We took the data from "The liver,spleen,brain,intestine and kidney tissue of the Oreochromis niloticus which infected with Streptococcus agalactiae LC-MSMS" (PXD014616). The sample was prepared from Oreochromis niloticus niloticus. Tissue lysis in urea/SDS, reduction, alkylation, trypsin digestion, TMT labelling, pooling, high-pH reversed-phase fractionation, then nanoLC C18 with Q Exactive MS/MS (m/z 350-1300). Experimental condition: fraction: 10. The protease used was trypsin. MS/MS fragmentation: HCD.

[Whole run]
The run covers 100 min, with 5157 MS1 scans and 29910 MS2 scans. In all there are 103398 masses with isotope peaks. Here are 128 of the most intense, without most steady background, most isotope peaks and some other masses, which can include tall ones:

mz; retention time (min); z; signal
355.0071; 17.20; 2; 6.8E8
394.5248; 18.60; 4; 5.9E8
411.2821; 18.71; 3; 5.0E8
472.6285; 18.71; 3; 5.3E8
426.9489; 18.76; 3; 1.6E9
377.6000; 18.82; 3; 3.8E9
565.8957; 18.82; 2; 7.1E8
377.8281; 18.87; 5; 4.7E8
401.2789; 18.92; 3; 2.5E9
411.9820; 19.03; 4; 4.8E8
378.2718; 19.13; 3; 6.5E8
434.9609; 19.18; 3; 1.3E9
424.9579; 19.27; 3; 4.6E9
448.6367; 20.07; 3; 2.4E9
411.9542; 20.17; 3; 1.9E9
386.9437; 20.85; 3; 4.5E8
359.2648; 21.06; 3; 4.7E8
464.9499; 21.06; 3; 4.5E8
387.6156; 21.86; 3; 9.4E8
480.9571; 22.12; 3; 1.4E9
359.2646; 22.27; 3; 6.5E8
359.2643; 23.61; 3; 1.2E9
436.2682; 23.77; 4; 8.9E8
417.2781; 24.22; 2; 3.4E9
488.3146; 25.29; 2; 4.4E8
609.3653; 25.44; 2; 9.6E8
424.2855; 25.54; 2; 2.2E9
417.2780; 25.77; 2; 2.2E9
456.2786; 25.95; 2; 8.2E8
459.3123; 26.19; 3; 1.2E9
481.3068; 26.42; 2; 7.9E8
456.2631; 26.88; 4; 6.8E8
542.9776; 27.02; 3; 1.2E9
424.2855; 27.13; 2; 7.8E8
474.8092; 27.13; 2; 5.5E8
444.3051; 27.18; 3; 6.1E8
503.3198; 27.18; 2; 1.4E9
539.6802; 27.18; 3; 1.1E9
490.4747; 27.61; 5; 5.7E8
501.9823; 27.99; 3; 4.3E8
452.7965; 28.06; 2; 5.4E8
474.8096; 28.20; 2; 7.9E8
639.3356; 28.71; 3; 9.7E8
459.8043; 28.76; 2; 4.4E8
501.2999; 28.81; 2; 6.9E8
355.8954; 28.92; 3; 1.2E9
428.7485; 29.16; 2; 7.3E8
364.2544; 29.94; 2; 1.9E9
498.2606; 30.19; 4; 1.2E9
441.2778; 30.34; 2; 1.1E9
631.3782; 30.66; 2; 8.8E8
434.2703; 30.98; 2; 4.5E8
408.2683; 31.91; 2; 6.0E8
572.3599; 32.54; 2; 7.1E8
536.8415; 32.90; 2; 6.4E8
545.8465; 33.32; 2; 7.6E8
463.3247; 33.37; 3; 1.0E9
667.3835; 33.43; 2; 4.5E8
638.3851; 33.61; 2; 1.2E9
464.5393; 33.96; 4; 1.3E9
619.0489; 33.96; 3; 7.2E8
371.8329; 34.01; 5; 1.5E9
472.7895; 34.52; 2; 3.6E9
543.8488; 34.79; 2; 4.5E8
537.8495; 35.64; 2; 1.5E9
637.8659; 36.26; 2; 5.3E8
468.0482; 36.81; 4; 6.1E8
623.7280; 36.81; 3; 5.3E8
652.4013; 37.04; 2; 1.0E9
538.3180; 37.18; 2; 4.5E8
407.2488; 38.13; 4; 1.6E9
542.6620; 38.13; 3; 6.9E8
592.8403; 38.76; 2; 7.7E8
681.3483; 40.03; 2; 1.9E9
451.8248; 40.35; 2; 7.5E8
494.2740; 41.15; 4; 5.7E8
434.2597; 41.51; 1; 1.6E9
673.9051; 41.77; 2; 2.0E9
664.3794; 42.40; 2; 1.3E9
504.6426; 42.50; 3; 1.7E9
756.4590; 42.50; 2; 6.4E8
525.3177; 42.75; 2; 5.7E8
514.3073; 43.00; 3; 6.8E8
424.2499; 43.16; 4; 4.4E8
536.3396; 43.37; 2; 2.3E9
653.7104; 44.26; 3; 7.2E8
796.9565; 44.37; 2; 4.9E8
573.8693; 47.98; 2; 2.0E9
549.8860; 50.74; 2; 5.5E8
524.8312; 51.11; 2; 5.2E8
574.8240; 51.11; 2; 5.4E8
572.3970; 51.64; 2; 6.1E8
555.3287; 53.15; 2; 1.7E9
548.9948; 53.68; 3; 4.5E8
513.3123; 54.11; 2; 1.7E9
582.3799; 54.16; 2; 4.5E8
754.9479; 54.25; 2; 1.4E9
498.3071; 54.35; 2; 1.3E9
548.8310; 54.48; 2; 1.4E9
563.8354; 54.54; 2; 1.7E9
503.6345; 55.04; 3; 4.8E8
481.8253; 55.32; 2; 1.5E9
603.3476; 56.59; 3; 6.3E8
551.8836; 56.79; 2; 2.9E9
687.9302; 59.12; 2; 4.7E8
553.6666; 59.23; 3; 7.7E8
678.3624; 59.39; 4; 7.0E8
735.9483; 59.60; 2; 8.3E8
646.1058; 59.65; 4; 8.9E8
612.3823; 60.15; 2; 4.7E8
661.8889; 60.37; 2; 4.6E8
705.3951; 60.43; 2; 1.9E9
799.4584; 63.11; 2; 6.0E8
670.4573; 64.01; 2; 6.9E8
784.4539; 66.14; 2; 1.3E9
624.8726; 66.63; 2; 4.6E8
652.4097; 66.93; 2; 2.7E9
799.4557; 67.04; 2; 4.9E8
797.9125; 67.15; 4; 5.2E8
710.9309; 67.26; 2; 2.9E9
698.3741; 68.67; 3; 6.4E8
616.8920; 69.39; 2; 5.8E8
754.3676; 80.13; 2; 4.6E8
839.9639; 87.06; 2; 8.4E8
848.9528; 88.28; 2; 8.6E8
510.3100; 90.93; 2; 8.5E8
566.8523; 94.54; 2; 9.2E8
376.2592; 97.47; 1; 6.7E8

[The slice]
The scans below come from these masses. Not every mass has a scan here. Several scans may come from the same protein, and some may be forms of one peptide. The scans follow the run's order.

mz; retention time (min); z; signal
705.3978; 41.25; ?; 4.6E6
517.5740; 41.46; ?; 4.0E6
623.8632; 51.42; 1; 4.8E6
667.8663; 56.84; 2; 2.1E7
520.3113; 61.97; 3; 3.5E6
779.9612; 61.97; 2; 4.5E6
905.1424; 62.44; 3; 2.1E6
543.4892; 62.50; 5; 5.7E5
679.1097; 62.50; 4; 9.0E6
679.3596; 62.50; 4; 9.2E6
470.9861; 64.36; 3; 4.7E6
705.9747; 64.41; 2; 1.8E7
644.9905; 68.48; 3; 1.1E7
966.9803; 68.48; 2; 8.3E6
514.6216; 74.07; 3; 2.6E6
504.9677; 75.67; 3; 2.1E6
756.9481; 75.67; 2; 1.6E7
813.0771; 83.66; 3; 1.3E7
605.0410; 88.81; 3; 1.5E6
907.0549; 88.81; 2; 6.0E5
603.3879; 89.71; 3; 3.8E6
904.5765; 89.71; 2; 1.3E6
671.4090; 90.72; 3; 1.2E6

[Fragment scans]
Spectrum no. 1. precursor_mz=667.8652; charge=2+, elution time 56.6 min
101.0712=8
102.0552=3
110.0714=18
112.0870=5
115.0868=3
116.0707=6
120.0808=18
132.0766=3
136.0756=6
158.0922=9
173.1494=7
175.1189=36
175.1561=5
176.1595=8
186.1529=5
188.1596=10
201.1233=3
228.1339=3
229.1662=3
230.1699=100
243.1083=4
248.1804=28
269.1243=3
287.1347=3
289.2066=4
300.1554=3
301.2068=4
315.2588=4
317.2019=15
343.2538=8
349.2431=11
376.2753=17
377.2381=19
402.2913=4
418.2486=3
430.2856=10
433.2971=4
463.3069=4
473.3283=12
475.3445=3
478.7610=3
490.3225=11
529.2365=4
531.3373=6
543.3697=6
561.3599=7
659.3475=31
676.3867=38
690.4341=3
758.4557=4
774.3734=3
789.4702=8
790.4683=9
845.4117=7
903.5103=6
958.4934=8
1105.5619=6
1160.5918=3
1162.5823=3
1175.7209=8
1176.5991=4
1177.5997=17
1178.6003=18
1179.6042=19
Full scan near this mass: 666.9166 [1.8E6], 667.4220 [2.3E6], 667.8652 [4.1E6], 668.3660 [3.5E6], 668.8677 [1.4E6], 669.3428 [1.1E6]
Fragment ions: y1 = 175.1189, y5 = 659.3475, y6 = 774.3734, y7 = 845.4117, y8 = 958.4934, b1 = 377.2381, b2 = 490.3225, b3 = 561.3599, b4 = 676.3867, b5 = 789.4702, b6 = 903.5103, y1-NH3 = 158.0922, y2-NH3 = 287.1347, y4-NH3 = 529.2365, a1 = 349.2431, internal LAD = 300.1554, Q immonium = 101.0712, E immonium = 102.0552, R-NH3 immonium = 112.0870, F immonium = 120.0808, whole tag = 230.1699
Interpretation: [+229.1629]-FLADINQER - secure, 99%

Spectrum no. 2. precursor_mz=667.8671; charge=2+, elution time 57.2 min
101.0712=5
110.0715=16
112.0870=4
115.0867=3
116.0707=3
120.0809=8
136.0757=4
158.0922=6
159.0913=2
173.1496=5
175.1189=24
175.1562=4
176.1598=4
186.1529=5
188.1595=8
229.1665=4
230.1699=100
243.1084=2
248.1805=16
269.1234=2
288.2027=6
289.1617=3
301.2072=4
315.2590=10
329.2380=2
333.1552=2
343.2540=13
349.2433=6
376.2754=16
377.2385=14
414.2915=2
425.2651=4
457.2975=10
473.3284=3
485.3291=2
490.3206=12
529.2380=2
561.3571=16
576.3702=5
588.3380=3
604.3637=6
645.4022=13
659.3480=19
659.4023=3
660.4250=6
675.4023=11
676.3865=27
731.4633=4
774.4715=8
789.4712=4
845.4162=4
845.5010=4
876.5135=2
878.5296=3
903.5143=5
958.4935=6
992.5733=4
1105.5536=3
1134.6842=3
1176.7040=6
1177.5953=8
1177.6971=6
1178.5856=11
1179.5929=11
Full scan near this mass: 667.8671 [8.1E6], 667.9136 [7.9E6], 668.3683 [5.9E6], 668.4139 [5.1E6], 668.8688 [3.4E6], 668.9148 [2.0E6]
The same precursor as scan 1. Recurring here: that scan's b3, b4, b5, b6, y1, y5, y7 and y8.
Fragment ions: y1 = 175.1189, y5 = 659.3480, y7 = 845.4162, y8 = 958.4935, b1 = 377.2385, b2 = 490.3206, b3 = 561.3571, b4 = 676.3865, b5 = 789.4712, b6 = 903.5143, y1-NH3 = 158.0922, y4-NH3 = 529.2380, a1 = 349.2433, Q immonium = 101.0712, R-NH3 immonium = 112.0870, F immonium = 120.0809, whole tag = 230.1699
Interpretation: [+229.1629]-FLADINQER - secure, 99%
Further peaks fit a co-eluting peptide: [+229.1629]-LNFAVANK[+229.1629] (2+), giving y1 = 376.2754, b2 = 457.2975, b3 = 604.3637, y4 = 660.4250, b4 = 675.4023, y5 = 731.4633, b5 = 774.4715, y6 = 878.5296, y7 = 992.5733

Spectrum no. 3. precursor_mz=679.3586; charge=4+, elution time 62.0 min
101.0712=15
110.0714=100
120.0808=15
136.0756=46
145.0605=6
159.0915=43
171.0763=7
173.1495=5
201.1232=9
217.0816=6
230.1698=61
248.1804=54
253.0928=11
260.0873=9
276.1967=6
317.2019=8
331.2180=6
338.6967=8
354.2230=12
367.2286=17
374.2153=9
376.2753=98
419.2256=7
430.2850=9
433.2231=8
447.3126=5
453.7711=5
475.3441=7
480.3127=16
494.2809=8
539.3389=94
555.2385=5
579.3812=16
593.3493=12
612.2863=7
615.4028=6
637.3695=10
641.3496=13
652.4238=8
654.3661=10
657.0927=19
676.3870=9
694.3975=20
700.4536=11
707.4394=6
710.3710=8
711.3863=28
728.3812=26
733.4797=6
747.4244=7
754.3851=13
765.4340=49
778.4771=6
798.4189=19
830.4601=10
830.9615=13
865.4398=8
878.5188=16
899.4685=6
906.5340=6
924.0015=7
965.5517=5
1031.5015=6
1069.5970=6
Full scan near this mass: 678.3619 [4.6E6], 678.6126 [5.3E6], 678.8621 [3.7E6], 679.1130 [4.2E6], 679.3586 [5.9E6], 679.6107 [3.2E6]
Fragment ions: y1 = 376.2753, y2 = 539.3389, y3 = 652.4238, b1 = 367.2286, b2 = 480.3127, b3 = 579.3812, b4 = 707.4394, b4++ = 354.2230, b5 = 778.4771, b6 = 906.5340, b6++ = 453.7711, b7 = 1069.5970, b10++ = 754.3851, b15++ = 1031.5015, internal HD = 253.0928, internal PLNDD = 555.2385, Q immonium = 101.0712, H immonium = 110.0714, Y immonium = 136.0756, W immonium = 159.0915, whole tag = 230.1698
Interpretation: [+229.1629]-HLVQAQYWHDPLNDDLYK[+229.1629] picked at isotope +1 - secure, 98%

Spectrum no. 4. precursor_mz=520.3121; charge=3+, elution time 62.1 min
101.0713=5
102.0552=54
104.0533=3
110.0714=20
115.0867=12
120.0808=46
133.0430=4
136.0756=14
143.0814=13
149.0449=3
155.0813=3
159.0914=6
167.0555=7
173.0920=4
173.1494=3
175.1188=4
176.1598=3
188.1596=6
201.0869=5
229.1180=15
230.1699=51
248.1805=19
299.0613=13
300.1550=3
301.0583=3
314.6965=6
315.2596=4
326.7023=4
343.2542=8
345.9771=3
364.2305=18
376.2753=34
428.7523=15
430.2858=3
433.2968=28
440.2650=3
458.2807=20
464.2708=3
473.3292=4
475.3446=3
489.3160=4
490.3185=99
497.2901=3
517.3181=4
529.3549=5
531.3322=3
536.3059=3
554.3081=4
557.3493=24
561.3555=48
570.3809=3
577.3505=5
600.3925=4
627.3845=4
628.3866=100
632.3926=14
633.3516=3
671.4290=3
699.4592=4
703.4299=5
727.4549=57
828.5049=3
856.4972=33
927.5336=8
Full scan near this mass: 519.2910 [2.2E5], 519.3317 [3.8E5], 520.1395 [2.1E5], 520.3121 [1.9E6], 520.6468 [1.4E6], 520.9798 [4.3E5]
Fragment ions: y1 = 376.2753, y2 = 433.2968, y3 = 490.3185, y4 = 561.3555, y5 = 632.3926, y6 = 703.4299, b1 = 343.2542, b2 = 458.2807, b3 = 557.3493, b4 = 628.3866, b5 = 727.4549, b6 = 856.4972, b7 = 927.5336, a1 = 315.2596, a2 = 430.2858, a3 = 529.3549, a4 = 600.3925, a5 = 699.4592, a6 = 828.5049, internal AA-CO = 115.0867, internal AA = 143.0814, internal EA-CO = 173.0920, internal EA = 201.0869, internal VE = 229.1180, internal AVE = 300.1550, E immonium = 102.0552, whole tag = 230.1699
Interpretation: [+229.1629]-IDVAVEAAAGGK[+229.1629] - secure, 99%

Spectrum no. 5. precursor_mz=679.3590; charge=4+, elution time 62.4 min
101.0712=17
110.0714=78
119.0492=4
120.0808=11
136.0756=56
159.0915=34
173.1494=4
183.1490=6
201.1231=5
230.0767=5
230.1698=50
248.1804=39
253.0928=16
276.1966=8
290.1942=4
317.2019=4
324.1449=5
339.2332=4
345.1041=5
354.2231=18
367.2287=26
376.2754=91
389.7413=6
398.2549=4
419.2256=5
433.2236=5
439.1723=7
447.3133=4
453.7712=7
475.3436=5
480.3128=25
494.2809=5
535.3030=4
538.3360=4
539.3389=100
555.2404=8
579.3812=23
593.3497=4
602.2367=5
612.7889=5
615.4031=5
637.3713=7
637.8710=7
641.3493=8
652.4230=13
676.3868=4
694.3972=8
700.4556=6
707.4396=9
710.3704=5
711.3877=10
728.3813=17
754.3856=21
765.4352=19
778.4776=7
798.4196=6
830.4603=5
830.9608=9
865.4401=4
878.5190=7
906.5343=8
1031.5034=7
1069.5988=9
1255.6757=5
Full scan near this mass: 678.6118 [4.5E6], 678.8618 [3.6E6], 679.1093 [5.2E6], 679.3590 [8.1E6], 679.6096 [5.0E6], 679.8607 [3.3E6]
Fragment ions: y1 = 376.2754, y2 = 539.3389, y3 = 652.4230, b1 = 367.2287, b2 = 480.3128, b3 = 579.3812, b3++ = 290.1942, b4 = 707.4396, b4++ = 354.2231, b5 = 778.4776, b5++ = 389.7413, b6 = 906.5343, b6++ = 453.7712, b7 = 1069.5988, b7++ = 535.3030, b8 = 1255.6757, b10++ = 754.3856, b15++ = 1031.5034, y5-NH3++ = 433.2236, a1 = 339.2332, internal ND = 230.0767, internal HD = 253.0928, internal WH = 324.1449, internal NDD = 345.1041, internal WHD = 439.1723, internal PLNDD = 555.2404, internal YWHD = 602.2367, Q immonium = 101.0712, H immonium = 110.0714, Y immonium = 136.0756, W immonium = 159.0915, whole tag = 230.1698
Interpretation: [+229.1629]-HLVQAQYWHDPLNDDLYK[+229.1629] picked at isotope +1 - secure, 98%

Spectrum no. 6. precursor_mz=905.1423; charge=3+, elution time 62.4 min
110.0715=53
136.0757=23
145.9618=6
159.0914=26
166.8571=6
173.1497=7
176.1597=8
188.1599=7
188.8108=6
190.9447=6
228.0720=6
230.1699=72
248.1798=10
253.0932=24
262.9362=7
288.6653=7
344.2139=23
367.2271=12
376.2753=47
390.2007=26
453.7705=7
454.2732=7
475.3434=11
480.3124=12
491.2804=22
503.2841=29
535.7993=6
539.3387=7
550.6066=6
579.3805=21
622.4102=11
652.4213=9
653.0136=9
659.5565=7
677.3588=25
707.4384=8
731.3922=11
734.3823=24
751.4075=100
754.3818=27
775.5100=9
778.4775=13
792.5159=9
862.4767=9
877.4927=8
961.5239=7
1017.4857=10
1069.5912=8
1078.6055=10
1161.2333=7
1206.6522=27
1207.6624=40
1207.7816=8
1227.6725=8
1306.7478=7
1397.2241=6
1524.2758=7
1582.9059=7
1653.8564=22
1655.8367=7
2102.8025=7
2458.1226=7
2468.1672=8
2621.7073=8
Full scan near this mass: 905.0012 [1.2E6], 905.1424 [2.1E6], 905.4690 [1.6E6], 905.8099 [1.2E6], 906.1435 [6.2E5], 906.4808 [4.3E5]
Fragment ions: y1 = 376.2753, y2 = 539.3387, y3 = 652.4213, y8 = 1206.6522, b1 = 367.2271, b2 = 480.3124, b3 = 579.3805, b4 = 707.4384, b5 = 778.4775, b6++ = 453.7705, b7 = 1069.5912, b10++ = 754.3818, H immonium = 110.0715, Y immonium = 136.0757, W immonium = 159.0914, whole tag = 230.1699, b6++ isotope = 454.2732
Interpretation: [+229.1629]-HLVQAQYWHDPLNDDLYK[+229.1629] - secure, 99%
Further peaks fit a co-eluting peptide: [+229.1629]-C[+57.0215]LVEGGGDVAFVK[+229.1629] (2+), giving y2 = 475.3434, b2 = 503.2841, y3 = 622.4102, b4 = 731.3922, y5 = 792.5159, b8 = 1017.4857, y9 = 1078.6055

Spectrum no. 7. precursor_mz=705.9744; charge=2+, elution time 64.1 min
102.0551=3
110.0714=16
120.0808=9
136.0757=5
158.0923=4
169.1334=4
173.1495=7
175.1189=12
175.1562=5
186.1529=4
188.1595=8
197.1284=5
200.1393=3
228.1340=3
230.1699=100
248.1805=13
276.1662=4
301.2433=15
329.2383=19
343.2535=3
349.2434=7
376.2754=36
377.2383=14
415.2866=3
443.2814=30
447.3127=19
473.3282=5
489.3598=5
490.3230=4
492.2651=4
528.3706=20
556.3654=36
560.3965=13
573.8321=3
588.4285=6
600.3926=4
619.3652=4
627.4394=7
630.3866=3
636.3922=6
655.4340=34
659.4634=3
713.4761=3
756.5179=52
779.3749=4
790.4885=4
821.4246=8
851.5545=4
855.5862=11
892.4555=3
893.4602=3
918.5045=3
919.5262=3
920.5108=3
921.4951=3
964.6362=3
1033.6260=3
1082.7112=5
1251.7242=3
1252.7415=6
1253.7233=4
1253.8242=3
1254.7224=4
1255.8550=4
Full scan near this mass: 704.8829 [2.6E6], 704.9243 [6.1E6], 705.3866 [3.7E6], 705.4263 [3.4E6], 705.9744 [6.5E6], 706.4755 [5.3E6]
Fragment ions: y1 = 376.2754, y2 = 447.3127, y3 = 560.3965, y4 = 659.4634, y5 = 756.5179, y6 = 855.5862, y8 = 1082.7112, b1 = 329.2383, b2 = 443.2814, b3 = 556.3654, b4 = 655.4340, b6 = 851.5545, b7 = 964.6362, a1 = 301.2433, a2 = 415.2866, a3 = 528.3706, a4 = 627.4394, internal VP-CO = 169.1334, internal VP = 197.1284, internal NI-CO = 200.1393, internal NI = 228.1340, whole tag = 230.1699
Interpretation: [+229.1629]-VNIVPVIAK[+229.1629] - favoured, 75%; alternatively [+229.1629]-VNIVPVLAK[+229.1629] - outside chance, 25%

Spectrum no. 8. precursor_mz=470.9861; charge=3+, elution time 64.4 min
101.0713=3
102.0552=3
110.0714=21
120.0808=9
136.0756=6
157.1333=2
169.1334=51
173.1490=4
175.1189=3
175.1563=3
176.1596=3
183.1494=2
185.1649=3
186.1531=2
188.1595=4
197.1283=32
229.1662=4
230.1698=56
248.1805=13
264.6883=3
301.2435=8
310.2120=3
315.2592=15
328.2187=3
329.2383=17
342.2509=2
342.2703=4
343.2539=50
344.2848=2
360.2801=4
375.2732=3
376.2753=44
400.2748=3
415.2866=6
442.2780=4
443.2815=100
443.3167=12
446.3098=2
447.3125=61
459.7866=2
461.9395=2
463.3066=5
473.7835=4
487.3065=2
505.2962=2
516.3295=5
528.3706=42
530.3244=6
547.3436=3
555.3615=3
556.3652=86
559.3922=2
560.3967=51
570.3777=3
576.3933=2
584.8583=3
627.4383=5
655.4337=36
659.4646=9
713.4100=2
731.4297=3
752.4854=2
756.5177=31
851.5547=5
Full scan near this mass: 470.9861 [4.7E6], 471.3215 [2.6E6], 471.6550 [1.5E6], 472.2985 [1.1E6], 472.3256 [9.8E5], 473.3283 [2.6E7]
Fragment ions: y1 = 376.2753, y2 = 447.3125, y3 = 560.3967, y4 = 659.4646, y5 = 756.5177, b1 = 329.2383, b2 = 443.2815, b3 = 556.3652, b4 = 655.4337, b5 = 752.4854, b6 = 851.5547, a1 = 301.2435, a2 = 415.2866, a3 = 528.3706, a4 = 627.4383, internal VP-CO = 169.1334, internal VP = 197.1283, internal IVP = 310.2120, whole tag = 230.1698
Interpretation: [+229.1629]-VNIVPVIAK[+229.1629] - favoured, 75%; alternatively [+229.1629]-VNIVPVLAK[+229.1629] - outside chance, 25%

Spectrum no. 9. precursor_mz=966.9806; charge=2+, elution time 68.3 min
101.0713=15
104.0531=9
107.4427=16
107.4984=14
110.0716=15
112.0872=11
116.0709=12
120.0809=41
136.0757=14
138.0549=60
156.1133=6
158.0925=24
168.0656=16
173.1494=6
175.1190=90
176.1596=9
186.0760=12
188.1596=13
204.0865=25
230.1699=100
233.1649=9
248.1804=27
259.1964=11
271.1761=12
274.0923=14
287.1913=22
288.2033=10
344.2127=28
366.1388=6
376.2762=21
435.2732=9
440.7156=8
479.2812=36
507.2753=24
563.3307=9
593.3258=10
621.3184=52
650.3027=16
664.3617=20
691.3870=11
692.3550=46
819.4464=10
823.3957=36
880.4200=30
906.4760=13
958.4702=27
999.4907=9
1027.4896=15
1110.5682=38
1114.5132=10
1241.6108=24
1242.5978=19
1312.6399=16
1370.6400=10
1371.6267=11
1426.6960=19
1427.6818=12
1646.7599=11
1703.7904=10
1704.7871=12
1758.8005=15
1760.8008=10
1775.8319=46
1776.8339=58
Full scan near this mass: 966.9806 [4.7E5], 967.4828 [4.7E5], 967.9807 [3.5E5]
Fragment ions: y1 = 175.1190, y2 = 288.2033, y3 = 435.2732, y4 = 563.3307, y6 = 691.3870, y7 = 819.4464, y8 = 906.4760, y10 = 1110.5682, y11 = 1241.6108, y12 = 1312.6399, y13 = 1426.6960, y15 = 1646.7599, b1 = 287.1913, b2 = 344.2127, b3 = 507.2753, b4 = 621.3184, b5 = 692.3550, b6 = 823.3957, b7 = 880.4200, b8 = 1027.4896, b9 = 1114.5132, b12 = 1370.6400, y1-NH3 = 158.0925, y2-NH3 = 271.1761, a1 = 259.1964, a3 = 479.2812, a4 = 593.3258, a5 = 664.3617, a8 = 999.4907, precursor-NH3++ = 958.4702, Q immonium = 101.0713, M immonium = 104.0531, R-NH3 immonium = 112.0872, F immonium = 120.0809, Y immonium = 136.0757, whole tag = 230.1699
Interpretation: [+229.1629]-GGYNAMGFSQGAQFLR - secure, 99%

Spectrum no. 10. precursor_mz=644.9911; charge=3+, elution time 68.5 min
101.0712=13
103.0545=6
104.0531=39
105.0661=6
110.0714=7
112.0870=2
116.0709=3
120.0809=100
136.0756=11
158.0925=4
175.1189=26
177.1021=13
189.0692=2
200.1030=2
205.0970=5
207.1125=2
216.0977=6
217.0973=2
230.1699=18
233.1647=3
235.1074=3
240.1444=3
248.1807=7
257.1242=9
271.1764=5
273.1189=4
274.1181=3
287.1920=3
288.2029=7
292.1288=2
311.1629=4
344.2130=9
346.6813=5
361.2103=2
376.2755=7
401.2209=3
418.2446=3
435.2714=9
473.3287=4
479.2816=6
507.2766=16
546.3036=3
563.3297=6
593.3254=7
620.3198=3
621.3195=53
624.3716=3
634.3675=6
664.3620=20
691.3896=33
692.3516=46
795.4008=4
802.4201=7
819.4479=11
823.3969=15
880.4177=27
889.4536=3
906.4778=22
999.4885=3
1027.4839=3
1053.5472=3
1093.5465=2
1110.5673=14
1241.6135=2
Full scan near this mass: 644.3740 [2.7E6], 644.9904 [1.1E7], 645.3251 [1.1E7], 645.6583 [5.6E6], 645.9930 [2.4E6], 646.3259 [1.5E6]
Same neutral mass as scan 9, at another charge and at about the same time. Recurring here: scan 9's y2, y3, y4, y6, y7, y8, y10 and y11.
Fragment ions: y1 = 175.1189, y2 = 288.2029, y3 = 435.2714, y4 = 563.3297, y5 = 634.3675, y6 = 691.3896, y7 = 819.4479, y8 = 906.4778, y9 = 1053.5472, y10 = 1110.5673, y11 = 1241.6135, b1 = 287.1920, b2 = 344.2130, b3 = 507.2766, b4 = 621.3195, b5 = 692.3516, b6 = 823.3969, b7 = 880.4177, b8 = 1027.4839, y1-NH3 = 158.0925, y2-NH3 = 271.1764, y3-NH3 = 418.2446, y4-NH3 = 546.3036, y7-NH3 = 802.4201, y8-NH3 = 889.4536, y10-NH3 = 1093.5465, a3 = 479.2816, a4 = 593.3254, a5 = 664.3620, a6 = 795.4008, a8 = 999.4885, internal GF-CO = 177.1021, internal MG = 189.0692, internal AQ = 200.1030, internal GF = 205.0970, internal FS-CO = 207.1125, internal SQ = 216.0977, internal FS-H2O = 217.0973, internal FS = 235.1074, internal QGA = 257.1242, internal SQG = 273.1189, internal GFS-H2O = 274.1181, internal GFS = 292.1288, Q immonium = 101.0712, M immonium = 104.0531, R-NH3 immonium = 112.0870, F immonium = 120.0809, Y immonium = 136.0756, whole tag = 230.1699
Interpretation: [+229.1629]-GGYNAMGFSQGAQFLR - secure, 99%

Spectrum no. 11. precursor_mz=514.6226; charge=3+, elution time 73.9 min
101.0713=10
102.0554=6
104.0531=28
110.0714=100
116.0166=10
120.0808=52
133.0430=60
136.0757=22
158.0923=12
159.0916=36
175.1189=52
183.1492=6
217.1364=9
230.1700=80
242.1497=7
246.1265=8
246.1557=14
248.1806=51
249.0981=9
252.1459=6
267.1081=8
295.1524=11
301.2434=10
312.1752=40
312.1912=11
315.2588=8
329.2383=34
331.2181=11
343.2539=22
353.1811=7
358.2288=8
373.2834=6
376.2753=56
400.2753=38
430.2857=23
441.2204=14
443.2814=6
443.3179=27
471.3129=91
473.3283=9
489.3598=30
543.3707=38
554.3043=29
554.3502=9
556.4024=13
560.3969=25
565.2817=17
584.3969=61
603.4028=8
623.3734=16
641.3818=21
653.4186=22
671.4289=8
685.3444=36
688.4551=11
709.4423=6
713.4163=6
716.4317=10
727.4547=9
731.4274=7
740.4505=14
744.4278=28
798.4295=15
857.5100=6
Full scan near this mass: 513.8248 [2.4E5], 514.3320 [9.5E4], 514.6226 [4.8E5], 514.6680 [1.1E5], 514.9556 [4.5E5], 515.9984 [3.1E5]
Fragment ions: y1 = 175.1189, y2 = 312.1752, y3 = 441.2204, y4 = 554.3043, y5 = 685.3444, y6 = 798.4295, b1 = 343.2539, b2 = 400.2753, b3 = 471.3129, b4 = 584.3969, b5 = 744.4278, b6 = 857.5100, y1-NH3 = 158.0923, y2-NH3 = 295.1524, a1 = 315.2588, a3 = 443.3179, a4 = 556.4024, a5 = 716.4317, internal GAL = 242.1497, internal EH-H2O = 249.0981, internal EH = 267.1081, E immonium = 102.0554, M immonium = 104.0531, H immonium = 110.0714, C(cam) immonium = 133.0430, whole tag = 230.1700
Interpretation: [+229.1629]-LGALC[+57.0215]LMLEHR - secure, 99%
Further peaks fit a co-eluting peptide: [+229.1629]-VPQSVLQALK[+229.1629] (3+), giving y1 = 376.2753, y2 = 489.3598, b3 = 554.3502, y3 = 560.3969, b4 = 641.3818, y4 = 688.4551, b5 = 740.4505

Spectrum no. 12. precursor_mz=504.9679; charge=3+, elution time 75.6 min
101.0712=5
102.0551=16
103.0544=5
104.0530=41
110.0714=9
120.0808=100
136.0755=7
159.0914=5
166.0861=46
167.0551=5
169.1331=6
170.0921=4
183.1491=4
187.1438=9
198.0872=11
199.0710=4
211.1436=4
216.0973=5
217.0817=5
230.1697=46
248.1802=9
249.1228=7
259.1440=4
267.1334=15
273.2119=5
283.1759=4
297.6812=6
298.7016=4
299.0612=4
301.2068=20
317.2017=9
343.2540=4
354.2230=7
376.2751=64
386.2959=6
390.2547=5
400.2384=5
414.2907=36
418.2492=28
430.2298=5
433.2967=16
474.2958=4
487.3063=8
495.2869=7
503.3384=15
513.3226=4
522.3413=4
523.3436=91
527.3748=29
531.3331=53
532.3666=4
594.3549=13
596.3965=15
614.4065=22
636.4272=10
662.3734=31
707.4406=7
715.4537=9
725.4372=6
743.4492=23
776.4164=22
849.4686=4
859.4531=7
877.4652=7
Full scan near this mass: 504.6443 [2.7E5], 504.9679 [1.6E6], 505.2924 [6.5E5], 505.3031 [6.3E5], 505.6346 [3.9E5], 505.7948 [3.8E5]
Fragment ions: y1 = 376.2751, y2 = 523.3436, y3 = 636.4272, b1 = 317.2017, b2 = 418.2492, b3 = 531.3331, b4 = 662.3734, b5 = 776.4164, b6 = 877.4652, b2-H2O = 400.2384, b3-H2O = 513.3226, b6-H2O = 859.4531, a2 = 390.2547, a3 = 503.3384, a6 = 849.4686, internal NT-H2O = 198.0872, internal NT = 216.0973, M immonium = 104.0530, F immonium = 120.0808, whole tag = 230.1697
Interpretation: [+229.1629]-STLMNTLFK[+229.1629] - secure, 99%
Further peaks fit a co-eluting peptide: [+229.1629]-HGAVIMAAVGK[+229.1629] (3+), giving y2 = 433.2967, b3 = 495.2869, y3 = 532.3666, b4 = 594.3549, b5 = 707.4406

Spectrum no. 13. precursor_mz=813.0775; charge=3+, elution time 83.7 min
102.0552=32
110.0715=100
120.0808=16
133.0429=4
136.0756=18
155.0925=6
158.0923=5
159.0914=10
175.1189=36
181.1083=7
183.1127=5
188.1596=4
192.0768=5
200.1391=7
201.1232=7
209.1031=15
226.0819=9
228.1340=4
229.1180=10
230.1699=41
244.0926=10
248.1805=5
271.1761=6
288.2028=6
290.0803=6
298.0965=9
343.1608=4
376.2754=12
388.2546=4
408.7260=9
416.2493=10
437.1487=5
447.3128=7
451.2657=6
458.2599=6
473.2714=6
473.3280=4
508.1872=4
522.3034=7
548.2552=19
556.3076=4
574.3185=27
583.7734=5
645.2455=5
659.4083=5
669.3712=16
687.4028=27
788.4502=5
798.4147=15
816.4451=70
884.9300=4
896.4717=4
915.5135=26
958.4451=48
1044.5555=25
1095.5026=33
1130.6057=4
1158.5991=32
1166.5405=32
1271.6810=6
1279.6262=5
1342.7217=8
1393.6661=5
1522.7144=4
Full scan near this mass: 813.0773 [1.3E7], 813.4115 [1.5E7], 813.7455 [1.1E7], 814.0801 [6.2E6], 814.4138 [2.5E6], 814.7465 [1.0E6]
Fragment ions: y1 = 175.1189, y2 = 288.2028, y3 = 451.2657, y4 = 522.3034, y5 = 669.3712, y6 = 798.4147, y7 = 958.4451, y8 = 1095.5026, y8++ = 548.2552, y9 = 1166.5405, y9++ = 583.7734, y10 = 1279.6262, y11 = 1393.6661, y12 = 1522.7144, b1 = 416.2493, b2 = 473.2714, b3 = 574.3185, b4 = 687.4028, b5 = 816.4451, b6 = 915.5135, b7 = 1044.5555, b8 = 1158.5991, b9 = 1271.6810, b10 = 1342.7217, b13++ = 884.9300, y1-NH3 = 158.0923, y2-NH3 = 271.1761, b3-H2O = 556.3076, a1 = 388.2546, a4 = 659.4083, a5 = 788.4502, a8 = 1130.6057, internal AH-CO = 181.1083, internal NI-CO = 200.1391, internal EV-CO = 201.1232, internal AH = 209.1031, internal EN-H2O = 226.0819, internal NI = 228.1340, internal EV = 229.1180, internal EN = 244.0926, internal C[+57.0215]E = 290.0803, internal HC[+57.0215] = 298.0965, internal VEN = 343.1608, internal C[+57.0215]EF = 437.1487, internal C[+57.0215]EFA = 508.1872, E immonium = 102.0552, H immonium = 110.0715, F immonium = 120.0808, C(cam) immonium = 133.0429, Y immonium = 136.0756, W immonium = 159.0914, whole tag = 230.1699
Interpretation: [+229.1629]-WGTIEVENIAHC[+57.0215]EFAYLR - secure, 99%

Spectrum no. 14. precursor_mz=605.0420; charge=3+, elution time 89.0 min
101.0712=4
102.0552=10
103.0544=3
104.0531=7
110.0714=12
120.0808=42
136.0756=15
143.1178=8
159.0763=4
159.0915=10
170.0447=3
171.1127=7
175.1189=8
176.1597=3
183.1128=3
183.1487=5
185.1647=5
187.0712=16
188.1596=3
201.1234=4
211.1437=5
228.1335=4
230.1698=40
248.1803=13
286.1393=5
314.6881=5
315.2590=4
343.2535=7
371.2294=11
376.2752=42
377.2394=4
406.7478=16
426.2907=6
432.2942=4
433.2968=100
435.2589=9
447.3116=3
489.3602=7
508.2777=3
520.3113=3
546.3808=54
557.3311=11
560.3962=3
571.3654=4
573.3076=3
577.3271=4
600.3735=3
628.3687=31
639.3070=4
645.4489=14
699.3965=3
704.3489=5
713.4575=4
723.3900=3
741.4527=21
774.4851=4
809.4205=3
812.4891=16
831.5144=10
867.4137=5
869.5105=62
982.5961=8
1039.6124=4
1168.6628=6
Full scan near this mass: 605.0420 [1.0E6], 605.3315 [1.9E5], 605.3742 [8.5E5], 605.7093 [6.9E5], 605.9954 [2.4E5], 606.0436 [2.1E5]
Fragment ions: y1 = 376.2752, y2 = 433.2968, y3 = 546.3808, y4 = 645.4489, y5 = 774.4851, y6 = 831.5144, b2 = 426.2907, b3 = 557.3311, b4 = 628.3687, b5 = 741.4527, b6 = 812.4891, b7 = 869.5105, b8 = 982.5961, b9 = 1039.6124, b10 = 1168.6628, a4 = 600.3735, a5 = 713.4575, internal GI-CO = 143.1178, internal GE-CO = 159.0763, internal GI = 171.1127, internal GE = 187.0712, internal GIG = 228.1335, internal GEV = 286.1393, E immonium = 102.0552, M immonium = 104.0531, whole tag = 230.1698
Interpretation: [+229.1629]-PVMALAGIGEVLGK[+229.1629] - secure, 99%

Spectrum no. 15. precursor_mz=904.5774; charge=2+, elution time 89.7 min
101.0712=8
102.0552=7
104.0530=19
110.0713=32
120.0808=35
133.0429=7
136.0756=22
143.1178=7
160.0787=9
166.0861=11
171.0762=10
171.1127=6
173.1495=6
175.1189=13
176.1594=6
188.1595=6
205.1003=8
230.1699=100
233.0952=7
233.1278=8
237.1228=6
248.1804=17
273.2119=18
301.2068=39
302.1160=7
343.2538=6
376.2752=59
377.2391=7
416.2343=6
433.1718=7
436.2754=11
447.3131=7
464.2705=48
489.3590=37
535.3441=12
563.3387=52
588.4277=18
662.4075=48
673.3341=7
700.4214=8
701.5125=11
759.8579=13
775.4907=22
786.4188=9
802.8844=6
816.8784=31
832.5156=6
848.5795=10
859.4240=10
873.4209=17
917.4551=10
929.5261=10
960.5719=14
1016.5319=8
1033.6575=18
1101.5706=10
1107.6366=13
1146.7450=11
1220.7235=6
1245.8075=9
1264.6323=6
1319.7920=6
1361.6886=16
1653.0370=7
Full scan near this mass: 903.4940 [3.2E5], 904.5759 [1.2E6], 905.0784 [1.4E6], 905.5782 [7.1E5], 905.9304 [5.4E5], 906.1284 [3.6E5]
Fragment ions: y1 = 376.2752, y2 = 489.3590, y3 = 588.4277, y4 = 701.5125, y5 = 848.5795, y7 = 1033.6575, y8 = 1146.7450, y9 = 1245.8075, b1 = 301.2068, b2 = 464.2705, b3 = 563.3387, b4 = 662.4075, b5 = 775.4907, b6 = 832.5156, b7 = 960.5719, b8 = 1107.6366, b9 = 1220.7235, b10 = 1319.7920, a1 = 273.2119, a2 = 436.2754, a3 = 535.3441, internal LG-CO = 143.1178, internal LG = 171.1127, Q immonium = 101.0712, F immonium = 120.0808, Y immonium = 136.0756, whole tag = 230.1699
Interpretation: [+229.1629]-AYVVLGQFLVLK[+229.1629] - secure, 99%

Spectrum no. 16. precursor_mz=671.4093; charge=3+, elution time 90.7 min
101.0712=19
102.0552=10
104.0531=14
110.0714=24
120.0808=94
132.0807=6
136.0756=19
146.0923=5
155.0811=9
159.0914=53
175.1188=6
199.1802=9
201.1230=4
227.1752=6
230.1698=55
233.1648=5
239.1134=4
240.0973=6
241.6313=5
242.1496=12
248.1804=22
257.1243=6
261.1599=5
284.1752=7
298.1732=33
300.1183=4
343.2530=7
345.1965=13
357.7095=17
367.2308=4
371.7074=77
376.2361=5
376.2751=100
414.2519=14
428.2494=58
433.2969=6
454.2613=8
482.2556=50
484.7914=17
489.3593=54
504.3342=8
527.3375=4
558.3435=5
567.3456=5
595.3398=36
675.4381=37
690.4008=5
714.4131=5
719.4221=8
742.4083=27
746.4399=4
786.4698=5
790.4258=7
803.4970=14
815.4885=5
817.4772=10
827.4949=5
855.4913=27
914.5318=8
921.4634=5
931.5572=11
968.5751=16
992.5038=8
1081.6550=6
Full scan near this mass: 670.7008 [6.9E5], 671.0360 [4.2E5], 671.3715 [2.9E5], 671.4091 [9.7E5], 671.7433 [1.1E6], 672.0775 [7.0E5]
Fragment ions: y1 = 376.2751, y2 = 489.3593, y3 = 675.4381, y4 = 803.4970, y5 = 931.5572, b1 = 345.1965, b2 = 482.2556, b2++ = 241.6313, b3 = 595.3398, b3++ = 298.1732, b4 = 742.4083, b4++ = 371.7074, b5 = 855.4913, b5++ = 428.2494, b6 = 968.5751, b6++ = 484.7914, b7 = 1081.6550, y4-NH3 = 786.4698, y5-NH3 = 914.5318, a2 = 454.2613, a3 = 567.3456, a4 = 714.4131, a5 = 827.4949, internal LL-CO = 199.1802, internal LL = 227.1752, internal IF-CO = 233.1648, internal LQ = 242.1496, internal QQ = 257.1243, internal IF = 261.1599, Q immonium = 101.0712, H immonium = 110.0714, F immonium = 120.0808, W immonium = 159.0914, whole tag = 230.1698
Interpretation: [+229.1629]-DHIFLLLQQWLK[+229.1629] - secure, 99%
Further peaks fit a co-eluting peptide: [+229.1629]-LFNDAMAWISQQK[+229.1629] (3+), giving y2 = 504.3342, y4 = 719.4221, b5 = 790.4258, b6 = 921.4634, b7 = 992.5038

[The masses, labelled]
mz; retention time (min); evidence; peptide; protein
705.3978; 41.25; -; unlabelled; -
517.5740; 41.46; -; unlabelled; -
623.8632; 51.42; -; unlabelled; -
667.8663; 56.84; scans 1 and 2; [+229.1629]-FLADINQER; PPT1
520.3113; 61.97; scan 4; [+229.1629]-IDVAVEAAAGGK[+229.1629]; DLD
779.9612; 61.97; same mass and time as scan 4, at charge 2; [+229.1629]-IDVAVEAAAGGK[+229.1629]; DLD
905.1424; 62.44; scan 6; [+229.1629]-HLVQAQYWHDPLNDDLYK[+229.1629]; PPT1
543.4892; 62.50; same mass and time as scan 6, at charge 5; [+229.1629]-HLVQAQYWHDPLNDDLYK[+229.1629]; PPT1
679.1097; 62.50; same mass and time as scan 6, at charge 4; [+229.1629]-HLVQAQYWHDPLNDDLYK[+229.1629]; PPT1
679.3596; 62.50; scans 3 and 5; [+229.1629]-HLVQAQYWHDPLNDDLYK[+229.1629] picked at isotope +1; PPT1
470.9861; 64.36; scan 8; [+229.1629]-VNIVPVIAK[+229.1629] (I or L uncertain); SEPTIN9
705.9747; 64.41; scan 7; [+229.1629]-VNIVPVIAK[+229.1629] (I or L uncertain); SEPTIN9
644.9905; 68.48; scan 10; [+229.1629]-GGYNAMGFSQGAQFLR; PPT1
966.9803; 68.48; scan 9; [+229.1629]-GGYNAMGFSQGAQFLR; PPT1
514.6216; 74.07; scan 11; [+229.1629]-LGALC[+57.0215]LMLEHR; prss59
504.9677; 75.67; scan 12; [+229.1629]-STLMNTLFK[+229.1629]; SEPTIN9
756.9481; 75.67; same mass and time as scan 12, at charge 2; [+229.1629]-STLMNTLFK[+229.1629]; SEPTIN9
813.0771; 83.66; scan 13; [+229.1629]-WGTIEVENIAHC[+57.0215]EFAYLR; SEPTIN9
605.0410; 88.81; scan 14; [+229.1629]-PVMALAGIGEVLGK[+229.1629]; BANF1
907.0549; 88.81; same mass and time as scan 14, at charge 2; [+229.1629]-PVMALAGIGEVLGK[+229.1629]; BANF1
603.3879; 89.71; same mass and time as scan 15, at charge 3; [+229.1629]-AYVVLGQFLVLK[+229.1629]; BANF1
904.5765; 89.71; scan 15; [+229.1629]-AYVVLGQFLVLK[+229.1629]; BANF1
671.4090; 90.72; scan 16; [+229.1629]-DHIFLLLQQWLK[+229.1629]; prss59

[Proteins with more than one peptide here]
- Scans 1, 2, 3, 5, 6, 9 and 10: 3 peptides of Palmitoyl-protein thioesterase 1 (PPT1, I3K7T1). These scans cover residues 104-119, 176-193 and 198-206 of its 303 residues.
- Scans 7, 8, 12 and 13: 3 peptides of Septin 9a (SEPTIN9, A0A669CNH7). These scans cover residues 345-353, 470-478 and 553-570 of its 621 residues.
- Scans 11 and 16: 2 peptides of Serine protease 59, putative (prss59, I3JXE3). These scans cover residues 120-130 and 489-500 of its 501 residues.
- Scans 14 and 15: 2 peptides of Barrier to autointegration nuclear assembly factor 1 (BANF1, A0A669CS07). These scans cover residues 20-33 and 43-54 of its 90 residues.